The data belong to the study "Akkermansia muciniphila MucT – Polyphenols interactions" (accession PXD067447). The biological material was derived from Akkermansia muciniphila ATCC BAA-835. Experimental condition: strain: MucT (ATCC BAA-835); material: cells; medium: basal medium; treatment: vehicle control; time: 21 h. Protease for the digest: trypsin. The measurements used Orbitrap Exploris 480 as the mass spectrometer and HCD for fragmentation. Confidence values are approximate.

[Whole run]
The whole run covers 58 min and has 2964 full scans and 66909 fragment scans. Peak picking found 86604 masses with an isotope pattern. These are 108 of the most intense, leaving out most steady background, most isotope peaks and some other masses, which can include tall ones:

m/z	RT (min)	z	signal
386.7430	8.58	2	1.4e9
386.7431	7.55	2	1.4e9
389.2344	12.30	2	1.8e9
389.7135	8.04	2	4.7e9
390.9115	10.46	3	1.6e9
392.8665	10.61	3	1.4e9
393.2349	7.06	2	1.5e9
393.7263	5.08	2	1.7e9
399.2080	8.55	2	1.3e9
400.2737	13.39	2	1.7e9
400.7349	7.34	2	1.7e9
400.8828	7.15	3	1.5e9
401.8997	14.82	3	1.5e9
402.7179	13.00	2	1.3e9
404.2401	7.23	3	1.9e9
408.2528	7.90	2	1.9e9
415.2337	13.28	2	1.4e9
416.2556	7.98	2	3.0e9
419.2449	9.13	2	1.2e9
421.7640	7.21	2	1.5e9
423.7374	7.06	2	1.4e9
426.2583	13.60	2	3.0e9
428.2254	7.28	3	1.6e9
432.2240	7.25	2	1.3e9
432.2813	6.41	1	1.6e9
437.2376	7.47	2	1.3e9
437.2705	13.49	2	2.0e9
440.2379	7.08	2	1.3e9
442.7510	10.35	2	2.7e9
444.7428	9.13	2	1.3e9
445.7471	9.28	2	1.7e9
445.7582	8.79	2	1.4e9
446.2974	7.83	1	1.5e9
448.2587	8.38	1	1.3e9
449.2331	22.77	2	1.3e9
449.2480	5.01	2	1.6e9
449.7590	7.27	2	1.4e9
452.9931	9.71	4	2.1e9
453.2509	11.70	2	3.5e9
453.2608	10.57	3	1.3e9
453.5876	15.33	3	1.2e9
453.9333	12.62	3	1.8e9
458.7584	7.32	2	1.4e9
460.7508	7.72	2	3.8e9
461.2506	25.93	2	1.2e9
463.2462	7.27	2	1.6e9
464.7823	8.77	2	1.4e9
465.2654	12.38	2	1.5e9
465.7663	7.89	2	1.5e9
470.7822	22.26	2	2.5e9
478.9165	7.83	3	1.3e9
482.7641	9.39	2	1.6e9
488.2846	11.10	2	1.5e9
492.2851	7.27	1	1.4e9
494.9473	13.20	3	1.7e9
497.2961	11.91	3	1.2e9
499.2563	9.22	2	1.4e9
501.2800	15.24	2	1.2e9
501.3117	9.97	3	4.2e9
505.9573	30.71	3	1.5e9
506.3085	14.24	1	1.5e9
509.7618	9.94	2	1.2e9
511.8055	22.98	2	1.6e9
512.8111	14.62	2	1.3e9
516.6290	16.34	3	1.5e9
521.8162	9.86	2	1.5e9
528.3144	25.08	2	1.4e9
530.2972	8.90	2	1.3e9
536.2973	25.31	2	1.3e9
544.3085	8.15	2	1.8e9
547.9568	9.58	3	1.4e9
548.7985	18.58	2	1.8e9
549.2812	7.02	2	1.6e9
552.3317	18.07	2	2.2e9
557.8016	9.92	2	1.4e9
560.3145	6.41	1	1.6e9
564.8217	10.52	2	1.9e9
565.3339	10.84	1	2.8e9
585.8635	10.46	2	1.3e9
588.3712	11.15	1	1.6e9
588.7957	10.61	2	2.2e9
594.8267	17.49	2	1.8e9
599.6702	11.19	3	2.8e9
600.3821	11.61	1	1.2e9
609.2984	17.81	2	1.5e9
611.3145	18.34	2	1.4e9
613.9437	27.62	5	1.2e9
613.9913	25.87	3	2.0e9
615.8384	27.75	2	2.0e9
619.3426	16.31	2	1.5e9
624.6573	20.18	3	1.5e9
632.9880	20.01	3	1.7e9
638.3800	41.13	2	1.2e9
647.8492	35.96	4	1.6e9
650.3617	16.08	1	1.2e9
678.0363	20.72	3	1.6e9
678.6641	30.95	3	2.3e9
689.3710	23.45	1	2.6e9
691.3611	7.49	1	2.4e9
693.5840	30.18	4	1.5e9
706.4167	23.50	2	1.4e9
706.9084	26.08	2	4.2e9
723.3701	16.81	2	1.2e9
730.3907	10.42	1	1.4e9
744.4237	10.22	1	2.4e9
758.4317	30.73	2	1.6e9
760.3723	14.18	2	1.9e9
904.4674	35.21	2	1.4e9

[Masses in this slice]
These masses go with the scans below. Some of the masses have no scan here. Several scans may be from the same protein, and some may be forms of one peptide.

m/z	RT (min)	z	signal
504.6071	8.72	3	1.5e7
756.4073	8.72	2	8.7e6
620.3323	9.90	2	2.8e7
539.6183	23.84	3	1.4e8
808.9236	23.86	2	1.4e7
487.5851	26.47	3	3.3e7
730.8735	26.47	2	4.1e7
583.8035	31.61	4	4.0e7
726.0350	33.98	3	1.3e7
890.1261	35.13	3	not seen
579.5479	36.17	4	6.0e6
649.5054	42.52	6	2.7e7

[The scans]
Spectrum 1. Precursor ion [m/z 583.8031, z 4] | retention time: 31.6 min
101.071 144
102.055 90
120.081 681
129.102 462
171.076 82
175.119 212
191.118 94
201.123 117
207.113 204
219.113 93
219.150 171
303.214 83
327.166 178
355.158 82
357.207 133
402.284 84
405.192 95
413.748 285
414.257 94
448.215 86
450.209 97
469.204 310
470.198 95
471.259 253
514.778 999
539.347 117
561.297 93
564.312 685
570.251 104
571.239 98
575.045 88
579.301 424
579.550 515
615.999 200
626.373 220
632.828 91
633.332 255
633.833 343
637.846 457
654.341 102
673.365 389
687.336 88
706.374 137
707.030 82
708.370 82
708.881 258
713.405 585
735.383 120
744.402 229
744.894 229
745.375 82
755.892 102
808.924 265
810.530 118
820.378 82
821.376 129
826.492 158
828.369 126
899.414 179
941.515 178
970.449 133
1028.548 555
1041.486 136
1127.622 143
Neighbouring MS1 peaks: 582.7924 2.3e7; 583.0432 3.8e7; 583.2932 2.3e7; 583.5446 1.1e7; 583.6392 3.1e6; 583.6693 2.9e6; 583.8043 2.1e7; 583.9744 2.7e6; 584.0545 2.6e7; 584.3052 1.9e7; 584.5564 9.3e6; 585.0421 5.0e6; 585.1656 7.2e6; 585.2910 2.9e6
Likeliest peptide: QSGVDTKEAAAFVSDISSHVKR, almost certain, 99%
Fragment matches:
m/z 101.071: a1
m/z 102.055: immonium E
m/z 120.081: immonium F
m/z 175.119: y1
m/z 191.118: int(AF-CO)
m/z 201.123: int(IS)
m/z 219.113: int(AF)
m/z 303.214: y2
m/z 355.158: b4-NH3
m/z 357.207: y6++
m/z 402.284: y3
m/z 413.748: y7++
m/z 450.209: b9-NH3++
m/z 469.204: b5-H2O
m/z 471.259: y8++
m/z 514.778: y9++
m/z 564.312: y10++
m/z 570.251: b6-H2O
m/z 571.239: b6-NH3
m/z 579.301: precursor-H2O++++
m/z 579.550: precursor-NH3++++
m/z 615.999: y17+++
m/z 626.373: y5
m/z 637.846: y11++
m/z 654.341: y18+++
m/z 673.365: y12++
m/z 687.336: b14-H2O++
m/z 706.374: y20+++
m/z 708.881: y13++
m/z 713.405: y6
m/z 735.383: y21+++
m/z 744.402: y14++
m/z 808.924: y15++
m/z 826.492: y7
m/z 828.369: b8-NH3
m/z 899.414: b9-NH3
m/z 941.515: y8
m/z 970.449: b10-NH3
m/z 1028.548: y9
m/z 1041.486: b11-NH3
m/z 1127.622: y10

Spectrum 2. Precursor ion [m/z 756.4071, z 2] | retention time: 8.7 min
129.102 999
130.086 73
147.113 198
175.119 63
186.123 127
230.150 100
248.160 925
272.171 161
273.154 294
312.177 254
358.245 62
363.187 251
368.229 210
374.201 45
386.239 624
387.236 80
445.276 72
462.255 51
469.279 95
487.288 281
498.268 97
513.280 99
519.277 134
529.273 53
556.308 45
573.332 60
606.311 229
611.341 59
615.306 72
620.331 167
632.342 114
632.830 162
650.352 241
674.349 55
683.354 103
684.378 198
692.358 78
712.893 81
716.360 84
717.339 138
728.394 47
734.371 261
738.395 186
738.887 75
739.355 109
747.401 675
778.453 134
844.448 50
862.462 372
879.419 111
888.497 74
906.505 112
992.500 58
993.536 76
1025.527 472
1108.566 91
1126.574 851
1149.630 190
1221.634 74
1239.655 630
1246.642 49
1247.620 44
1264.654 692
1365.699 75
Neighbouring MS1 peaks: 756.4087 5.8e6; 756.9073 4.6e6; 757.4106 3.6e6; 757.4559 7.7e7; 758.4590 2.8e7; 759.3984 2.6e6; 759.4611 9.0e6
Likeliest peptide: SGKLTYKQSGVDTK, almost certain, 99%
Fragment matches:
m/z 129.102: y1-H2O
m/z 130.086: y1-NH3
m/z 147.113: y1
m/z 186.123: int(GK)
m/z 230.150: y2-H2O
m/z 248.160: y2
m/z 273.154: b3
m/z 358.245: a4
m/z 363.187: y3
m/z 368.229: b4-H2O
m/z 386.239: b4
m/z 462.255: y4
m/z 469.279: b5-H2O
m/z 487.288: b5
m/z 519.277: y5
m/z 606.311: y6
m/z 620.331: y11++
m/z 632.342: b6-H2O
m/z 632.830: b12++
m/z 650.352: b6
m/z 674.349: b13-H2O++
m/z 683.354: b13++
m/z 684.378: y12++
m/z 712.893: y13++
m/z 716.360: y7-H2O
m/z 717.339: y7-NH3
m/z 734.371: y7
m/z 747.401: precursor-H2O++
m/z 778.453: b7
m/z 844.448: y8-H2O
m/z 862.462: y8
m/z 888.497: b8-H2O
m/z 906.505: b8
m/z 993.536: b9
m/z 1025.527: y9
m/z 1108.566: y10-H2O
m/z 1126.574: y10
m/z 1149.630: b11
m/z 1239.655: y11
m/z 1246.642: b12-H2O
m/z 1247.620: b12-NH3
m/z 1264.654: b12
m/z 1365.699: b13

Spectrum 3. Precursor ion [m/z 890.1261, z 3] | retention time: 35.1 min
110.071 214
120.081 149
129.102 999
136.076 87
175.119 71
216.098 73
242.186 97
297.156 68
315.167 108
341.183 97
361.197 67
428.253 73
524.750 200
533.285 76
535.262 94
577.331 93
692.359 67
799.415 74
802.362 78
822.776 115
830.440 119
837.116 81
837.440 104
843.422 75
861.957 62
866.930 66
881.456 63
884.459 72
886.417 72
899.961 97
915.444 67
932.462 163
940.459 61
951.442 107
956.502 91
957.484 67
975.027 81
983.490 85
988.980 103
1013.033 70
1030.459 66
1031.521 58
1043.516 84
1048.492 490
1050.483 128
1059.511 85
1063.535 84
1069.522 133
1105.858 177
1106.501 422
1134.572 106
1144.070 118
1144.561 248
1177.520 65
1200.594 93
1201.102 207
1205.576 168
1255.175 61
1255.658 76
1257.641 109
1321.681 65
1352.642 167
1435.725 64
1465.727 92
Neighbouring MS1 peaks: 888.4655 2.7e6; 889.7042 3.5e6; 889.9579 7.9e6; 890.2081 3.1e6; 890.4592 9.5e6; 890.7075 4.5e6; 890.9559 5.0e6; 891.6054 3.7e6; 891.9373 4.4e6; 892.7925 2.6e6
Likeliest peptide: SDPDKTLIIISTSDIHGNLDNFPR, highly likely, 90%
Fragment matches:
m/z 110.071: immonium H
m/z 120.081: immonium F
m/z 175.119: y1
m/z 533.285: y4
m/z 535.262: y9++
m/z 822.776: y22+++
m/z 843.422: y15++
m/z 884.459: precursor-NH3+++
m/z 899.961: y16++
m/z 932.462: y8
m/z 956.502: y17++
m/z 1069.522: y9
Probably mixed in: IKDCGGIDLQILGIGRTGHIGFNEPGSDDTTVTR, 4+, precursor 889.71. Ions: b2 242.186, y5 577.331, y6 692.359, y9 951.442, b10 1043.516, y10 1048.492

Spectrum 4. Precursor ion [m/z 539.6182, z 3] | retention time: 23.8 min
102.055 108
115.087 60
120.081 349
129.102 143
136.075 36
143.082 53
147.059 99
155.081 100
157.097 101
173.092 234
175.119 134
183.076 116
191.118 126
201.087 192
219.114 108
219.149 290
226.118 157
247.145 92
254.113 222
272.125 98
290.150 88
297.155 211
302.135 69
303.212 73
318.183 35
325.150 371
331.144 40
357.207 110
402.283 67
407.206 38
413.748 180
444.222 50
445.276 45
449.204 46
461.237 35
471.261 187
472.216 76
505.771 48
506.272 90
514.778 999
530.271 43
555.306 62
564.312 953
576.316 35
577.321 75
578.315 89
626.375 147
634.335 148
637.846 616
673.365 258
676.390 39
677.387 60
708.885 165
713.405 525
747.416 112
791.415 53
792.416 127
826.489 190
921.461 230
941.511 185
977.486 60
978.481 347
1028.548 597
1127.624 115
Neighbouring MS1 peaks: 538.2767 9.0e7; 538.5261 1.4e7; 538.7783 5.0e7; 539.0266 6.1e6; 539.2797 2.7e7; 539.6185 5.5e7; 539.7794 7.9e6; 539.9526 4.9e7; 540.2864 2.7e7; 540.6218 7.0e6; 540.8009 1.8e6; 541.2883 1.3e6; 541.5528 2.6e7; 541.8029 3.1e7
Compared with scan 1, this peptide measures about 715.35 Da lighter. The peaks in common include scan 1's y8++, y9, y9++, y10, y10++, y11++, y12++ and y13++.
Likeliest peptide: EAAAFVSDISSHVKR, almost certain, 99%
Fragment matches:
m/z 102.055: a1
m/z 115.087: int(AA-CO)
m/z 120.081: immonium F
m/z 143.082: int(AA)
m/z 173.092: a2
m/z 175.119: y1
m/z 183.076: b2-H2O
m/z 191.118: int(AF-CO)
m/z 201.087: b2
m/z 219.114: int(AF)
m/z 219.149: int(FV-CO)
m/z 247.145: int(FV)
m/z 254.113: b3-H2O
m/z 272.125: b3
m/z 290.150: int(AAF)
m/z 302.135: int(VSD)
m/z 303.212: y2
m/z 318.183: int(AFV)
m/z 325.150: b4-H2O
m/z 357.207: y6++
m/z 402.283: y3
m/z 413.748: y7++
m/z 449.204: int(FVSD)
m/z 471.261: y8++
m/z 472.216: b5-H2O
m/z 505.771: y9-H2O++
m/z 514.778: y9++
m/z 555.306: y10-H2O++
m/z 564.312: y10++
m/z 626.375: y5
m/z 637.846: y11++
m/z 673.365: y12++
m/z 708.885: y13++
m/z 713.405: y6
m/z 826.489: y7
m/z 941.511: y8
m/z 1028.548: y9
m/z 1127.624: y10

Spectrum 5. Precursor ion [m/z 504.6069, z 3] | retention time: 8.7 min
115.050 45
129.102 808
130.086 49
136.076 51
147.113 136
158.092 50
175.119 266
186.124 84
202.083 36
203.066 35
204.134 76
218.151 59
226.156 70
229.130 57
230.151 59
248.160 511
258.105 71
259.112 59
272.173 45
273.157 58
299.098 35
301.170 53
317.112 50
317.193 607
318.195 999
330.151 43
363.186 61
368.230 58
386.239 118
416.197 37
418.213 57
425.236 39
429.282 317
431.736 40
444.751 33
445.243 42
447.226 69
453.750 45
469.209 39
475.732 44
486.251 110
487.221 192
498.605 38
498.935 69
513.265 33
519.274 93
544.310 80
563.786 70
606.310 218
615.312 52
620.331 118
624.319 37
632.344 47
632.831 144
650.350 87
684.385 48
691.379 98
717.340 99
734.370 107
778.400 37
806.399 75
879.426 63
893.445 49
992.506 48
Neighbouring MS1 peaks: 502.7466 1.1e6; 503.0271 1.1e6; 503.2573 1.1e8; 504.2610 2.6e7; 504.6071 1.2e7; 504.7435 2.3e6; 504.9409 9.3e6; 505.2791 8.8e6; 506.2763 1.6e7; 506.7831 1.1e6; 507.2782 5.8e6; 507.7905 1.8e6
Same neutral mass as scan 2, in a different charge state and at about the same time. The peaks in common include scan 2's y1, y2, y3, y5, y6, y7, y11++ and y12++.
Likeliest peptide: SGKLTYKQSGVDTK, almost certain, 99%
Fragment matches:
m/z 129.102: y1-H2O
m/z 130.086: y1-NH3
m/z 136.076: immonium Y
m/z 147.113: y1
m/z 230.151: y2-H2O
m/z 248.160: y2
m/z 273.157: b3
m/z 363.186: y3
m/z 368.230: b4-H2O
m/z 386.239: b4
m/z 431.736: y8++
m/z 444.751: b8-H2O++
m/z 445.243: b8-NH3++
m/z 453.750: b8++
m/z 498.605: precursor-H2O+++
m/z 498.935: precursor-NH3+++
m/z 513.265: y9++
m/z 519.274: y5
m/z 563.786: y10++
m/z 606.310: y6
m/z 620.331: y11++
m/z 624.319: b12-NH3++
m/z 632.344: b6-H2O
m/z 632.831: b12++
m/z 650.350: b6
m/z 684.385: y12++
m/z 717.340: y7-NH3
m/z 734.370: y7
Probably mixed in: GGSDFDPKGK, 2+, precursor 504.24. Ions: b2 115.050, b3 202.083, y2 204.134, b4 317.112, y4 429.282, y5 544.310, y6 691.379, y7 806.399

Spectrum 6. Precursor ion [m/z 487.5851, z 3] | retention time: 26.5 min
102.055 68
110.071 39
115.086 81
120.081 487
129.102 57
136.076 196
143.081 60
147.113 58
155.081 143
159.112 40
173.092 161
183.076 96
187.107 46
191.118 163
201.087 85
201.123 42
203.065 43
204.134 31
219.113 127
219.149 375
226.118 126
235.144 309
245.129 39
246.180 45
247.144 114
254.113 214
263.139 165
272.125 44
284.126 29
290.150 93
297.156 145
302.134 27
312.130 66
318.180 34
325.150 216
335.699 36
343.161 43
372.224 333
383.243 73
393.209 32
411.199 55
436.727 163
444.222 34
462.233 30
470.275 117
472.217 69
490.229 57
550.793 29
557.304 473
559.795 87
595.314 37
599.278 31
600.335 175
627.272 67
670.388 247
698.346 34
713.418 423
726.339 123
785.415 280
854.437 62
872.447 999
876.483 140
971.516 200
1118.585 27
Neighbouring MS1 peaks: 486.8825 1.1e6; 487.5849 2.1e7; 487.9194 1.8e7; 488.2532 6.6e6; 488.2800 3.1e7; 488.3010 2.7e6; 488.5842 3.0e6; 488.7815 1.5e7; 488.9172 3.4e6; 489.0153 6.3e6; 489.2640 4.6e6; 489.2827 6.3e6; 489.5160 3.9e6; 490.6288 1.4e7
Against scan 4, this peptide measures about 156.10 Da lighter. The peaks in common include that scan's b2 and b3. Shifted by that mass: that scan's y2 to 147.113 (y1 here), y3 to 246.180 (y2 here), y5 to 470.275 (y4 here), y6 to 557.304 (y5 here), y7 to 670.388 (y6 here).
Likeliest peptide: EAAAFVSDISSHVK, almost certain, 99%
Fragment matches:
m/z 102.055: a1
m/z 110.071: immonium H
m/z 115.086: int(AA-CO)
m/z 120.081: immonium F
m/z 129.102: y1-H2O
m/z 143.081: int(AA)
m/z 147.113: y1
m/z 159.112: int(VS-CO)
m/z 173.092: a2
m/z 183.076: b2-H2O
m/z 187.107: int(VS)
m/z 191.118: int(AF-CO)
m/z 201.087: b2
m/z 201.123: int(IS)
m/z 203.065: int(SD)
m/z 219.113: int(AF)
m/z 219.149: int(FV-CO)
m/z 246.180: y2
m/z 247.144: int(FV)
m/z 254.113: b3-H2O
m/z 272.125: b3
m/z 284.126: int(VSD-H2O)
m/z 290.150: int(AAF)
m/z 302.134: int(VSD)
m/z 312.130: int(SSH)
m/z 318.180: int(AFV)
m/z 325.150: b4-H2O
m/z 335.699: y6++
m/z 343.161: b4
m/z 383.243: y3
m/z 393.209: y7++
m/z 411.199: int(SSHV)
m/z 436.727: y8++
m/z 462.233: a5
m/z 470.275: y4
m/z 472.217: b5-H2O
m/z 490.229: b5
m/z 550.793: y10-H2O++
m/z 557.304: y5
m/z 559.795: y10++
m/z 595.314: y11++
m/z 599.278: b12-H2O++
m/z 670.388: y6
m/z 785.415: y7
m/z 854.437: y8-H2O
m/z 872.447: y8
m/z 971.516: y9
m/z 1118.585: y10
Probably mixed in: VYLLDPAGK, 2+, precursor 488.28. Ions: y2 204.134, b2 263.139, y4 372.224, y6 600.335, y7 713.418, y8 876.483

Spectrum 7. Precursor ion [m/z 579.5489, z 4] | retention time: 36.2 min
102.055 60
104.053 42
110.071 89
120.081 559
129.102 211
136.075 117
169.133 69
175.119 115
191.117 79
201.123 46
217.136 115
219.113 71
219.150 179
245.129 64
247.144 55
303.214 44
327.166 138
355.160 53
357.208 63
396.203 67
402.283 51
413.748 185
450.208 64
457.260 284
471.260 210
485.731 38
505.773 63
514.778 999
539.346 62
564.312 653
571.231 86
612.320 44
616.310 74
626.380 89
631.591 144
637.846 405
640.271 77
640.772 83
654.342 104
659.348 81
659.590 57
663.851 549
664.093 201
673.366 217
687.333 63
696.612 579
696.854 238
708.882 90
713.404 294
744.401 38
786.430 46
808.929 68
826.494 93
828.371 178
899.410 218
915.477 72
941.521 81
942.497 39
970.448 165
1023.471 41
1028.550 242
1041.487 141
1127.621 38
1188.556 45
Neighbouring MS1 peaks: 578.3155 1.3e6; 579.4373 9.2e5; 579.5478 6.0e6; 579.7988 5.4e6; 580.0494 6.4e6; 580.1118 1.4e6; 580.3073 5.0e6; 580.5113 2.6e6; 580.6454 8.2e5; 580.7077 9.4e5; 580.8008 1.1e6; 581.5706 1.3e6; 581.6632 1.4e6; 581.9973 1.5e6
Relative to scan 1, this peptide measures about 17.02 Da lighter. Shared peaks include scan 1's y10, y10++, y11++, y12++, y13++, y14++, y15++ and y18+++.
Likeliest peptide: [-17.0265]-QSGVDTKEAAAFVSDISSHVKR, almost certain, 99%
Fragment matches:
m/z 102.055: immonium E
m/z 110.071: immonium H
m/z 120.081: immonium F
m/z 175.119: y1
m/z 191.117: int(AF-CO)
m/z 201.123: int(IS)
m/z 219.113: int(AF)
m/z 219.150: int(FV-CO)
m/z 247.144: int(FV)
m/z 303.214: y2
m/z 327.166: a4
m/z 355.160: b4
m/z 357.208: y6++
m/z 402.283: y3
m/z 413.748: y7++
m/z 450.208: b9++
m/z 471.260: y8++
m/z 485.731: b10++
m/z 505.773: y9-H2O++
m/z 514.778: y9++
m/z 539.346: y4
m/z 564.312: y10++
m/z 571.231: b6
m/z 626.380: y5
m/z 637.846: y11++
m/z 654.342: y18+++
m/z 673.366: y12++
m/z 708.882: y13++
m/z 713.404: y6
m/z 744.401: y14++
m/z 808.929: y15++
m/z 826.494: y7
m/z 828.371: b8
m/z 899.410: b9
m/z 941.521: y8
m/z 970.448: b10
m/z 1023.471: b11-H2O
m/z 1028.550: y9
m/z 1041.487: b11
m/z 1127.621: y10
m/z 1188.556: b12

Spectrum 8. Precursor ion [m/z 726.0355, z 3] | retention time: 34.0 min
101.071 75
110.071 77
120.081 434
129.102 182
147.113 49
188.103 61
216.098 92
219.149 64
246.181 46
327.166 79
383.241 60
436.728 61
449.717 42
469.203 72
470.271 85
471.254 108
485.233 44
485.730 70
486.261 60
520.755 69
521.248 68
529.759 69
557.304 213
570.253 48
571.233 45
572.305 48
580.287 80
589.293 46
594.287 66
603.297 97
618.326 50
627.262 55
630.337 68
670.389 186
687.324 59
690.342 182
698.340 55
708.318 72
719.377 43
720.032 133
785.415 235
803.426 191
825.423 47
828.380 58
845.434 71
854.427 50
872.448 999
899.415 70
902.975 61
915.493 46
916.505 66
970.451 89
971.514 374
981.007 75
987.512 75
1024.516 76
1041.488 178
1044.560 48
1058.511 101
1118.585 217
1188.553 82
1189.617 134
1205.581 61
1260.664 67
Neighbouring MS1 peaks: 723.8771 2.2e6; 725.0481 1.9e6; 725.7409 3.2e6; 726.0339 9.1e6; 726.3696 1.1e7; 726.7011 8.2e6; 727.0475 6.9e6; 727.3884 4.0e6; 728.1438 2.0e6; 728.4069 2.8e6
Against scan 1, this peptide measures about 156.10 Da lighter. Shifted by that mass: scan 1's y2 to 147.113 (y1 here), y3 to 246.181 (y2 here), y5 to 470.271 (y4 here), y6 to 557.304 (y5 here), y7 to 670.389 (y6 here).
Likeliest peptide: QSGVDTKEAAAFVSDISSHVK, almost certain, 99%
Fragment matches:
m/z 101.071: a1
m/z 110.071: immonium H
m/z 120.081: immonium F
m/z 129.102: y1-H2O
m/z 147.113: y1
m/z 188.103: a2
m/z 216.098: b2
m/z 246.181: y2
m/z 383.241: y3
m/z 436.728: y8++
m/z 449.717: b9-H2O++
m/z 469.203: b5-H2O
m/z 470.271: y4
m/z 485.233: b10-H2O++
m/z 485.730: b10-NH3++
m/z 486.261: y9++
m/z 520.755: b11-H2O++
m/z 521.248: b11-NH3++
m/z 529.759: b11++
m/z 557.304: y5
m/z 570.253: b6-H2O
m/z 571.233: b6-NH3
m/z 594.287: b12-H2O++
m/z 603.297: b12++
m/z 670.389: y6
m/z 698.340: b7-H2O
m/z 720.032: precursor-H2O+++
m/z 785.415: y7
m/z 828.380: b8-NH3
m/z 845.434: y16++
m/z 854.427: y8-H2O
m/z 872.448: y8
m/z 899.415: b9-NH3
m/z 970.451: b10-NH3
m/z 971.514: y9
m/z 981.007: y19++
m/z 1024.516: y20++
m/z 1041.488: b11-NH3
m/z 1058.511: b11
m/z 1118.585: y10
m/z 1188.553: b12-NH3
m/z 1189.617: y11
m/z 1205.581: b12
m/z 1260.664: y12

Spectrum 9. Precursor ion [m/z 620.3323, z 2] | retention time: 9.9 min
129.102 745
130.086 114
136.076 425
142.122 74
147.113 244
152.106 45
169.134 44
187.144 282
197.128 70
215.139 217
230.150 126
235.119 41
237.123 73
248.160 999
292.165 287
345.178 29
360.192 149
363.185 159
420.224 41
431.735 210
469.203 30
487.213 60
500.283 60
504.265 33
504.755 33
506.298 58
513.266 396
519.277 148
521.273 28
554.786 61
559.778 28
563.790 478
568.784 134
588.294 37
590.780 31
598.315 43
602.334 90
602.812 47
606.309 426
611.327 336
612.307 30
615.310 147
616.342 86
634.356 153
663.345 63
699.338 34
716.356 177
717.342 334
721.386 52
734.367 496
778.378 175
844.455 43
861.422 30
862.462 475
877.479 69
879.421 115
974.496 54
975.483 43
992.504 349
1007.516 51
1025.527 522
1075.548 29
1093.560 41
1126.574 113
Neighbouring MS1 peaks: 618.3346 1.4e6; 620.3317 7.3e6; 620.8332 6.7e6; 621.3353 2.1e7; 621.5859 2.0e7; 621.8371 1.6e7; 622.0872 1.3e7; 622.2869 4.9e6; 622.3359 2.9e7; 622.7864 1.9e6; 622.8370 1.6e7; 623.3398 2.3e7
Relative to scan 5, this peptide measures about 272.15 Da lighter. The peaks in common include scan 5's y2, y3, y5, y6, y7, y8++, y9++ and y10++.
Likeliest peptide: LTYKQSGVDTK, almost certain, 99%
Fragment matches:
m/z 129.102: y1-H2O
m/z 130.086: y1-NH3
m/z 136.076: immonium Y
m/z 147.113: y1
m/z 187.144: a2
m/z 197.128: b2-H2O
m/z 215.139: b2
m/z 230.150: y2-H2O
m/z 248.160: y2
m/z 292.165: int(YK)
m/z 345.178: y3-H2O
m/z 360.192: b3-H2O
m/z 363.185: y3
m/z 420.224: int(YKQ)
m/z 431.735: y8++
m/z 504.265: y9-H2O++
m/z 504.755: y9-NH3++
m/z 506.298: b4
m/z 513.266: y9++
m/z 519.277: y5
m/z 521.273: int(TYKQ)
m/z 554.786: y10-H2O++
m/z 563.790: y10++
m/z 588.294: y6-H2O
m/z 606.309: y6
m/z 611.327: precursor-H2O++
m/z 616.342: b5-H2O
m/z 634.356: b5
m/z 716.356: y7-H2O
m/z 717.342: y7-NH3
m/z 721.386: b6
m/z 734.367: y7
m/z 844.455: y8-H2O
m/z 862.462: y8
m/z 877.479: b8
m/z 974.496: b9-H2O
m/z 975.483: b9-NH3
m/z 992.504: b9
m/z 1007.516: y9-H2O
m/z 1025.527: y9
m/z 1075.548: b10-H2O
m/z 1093.560: b10
m/z 1126.574: y10

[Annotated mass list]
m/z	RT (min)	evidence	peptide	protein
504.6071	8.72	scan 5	SGKLTYKQSGVDTK	Phosphoribosylformylglycinamidine cyclo-ligase (B2UNI3)
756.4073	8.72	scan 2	SGKLTYKQSGVDTK	Phosphoribosylformylglycinamidine cyclo-ligase (B2UNI3)
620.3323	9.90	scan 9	LTYKQSGVDTK	Phosphoribosylformylglycinamidine cyclo-ligase (B2UNI3)
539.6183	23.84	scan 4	EAAAFVSDISSHVKR	Phosphoribosylformylglycinamidine cyclo-ligase (B2UNI3)
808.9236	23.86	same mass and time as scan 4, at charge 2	EAAAFVSDISSHVKR	Phosphoribosylformylglycinamidine cyclo-ligase (B2UNI3)
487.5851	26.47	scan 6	EAAAFVSDISSHVK	Phosphoribosylformylglycinamidine cyclo-ligase (B2UNI3)
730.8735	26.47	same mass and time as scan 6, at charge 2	EAAAFVSDISSHVK	Phosphoribosylformylglycinamidine cyclo-ligase (B2UNI3)
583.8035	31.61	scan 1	QSGVDTKEAAAFVSDISSHVKR	Phosphoribosylformylglycinamidine cyclo-ligase (B2UNI3)
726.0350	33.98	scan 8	QSGVDTKEAAAFVSDISSHVK	Phosphoribosylformylglycinamidine cyclo-ligase (B2UNI3)
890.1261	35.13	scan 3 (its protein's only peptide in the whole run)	SDPDKTLIIISTSDIHGNLDNFPR	Metallophosphoesterase (B2UQL9) (rests on one peptide)
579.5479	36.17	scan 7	[-17.0265]-QSGVDTKEAAAFVSDISSHVKR	Phosphoribosylformylglycinamidine cyclo-ligase (B2UNI3)
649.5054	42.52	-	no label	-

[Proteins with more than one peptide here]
- Scans 1, 2, 4, 5, 6, 7, 8 and 9: 6 peptides of Phosphoribosylformylglycinamidine cyclo-ligase (Amuc_0457, B2UNI3). These scans cover residues 2-30 of its 333 residues.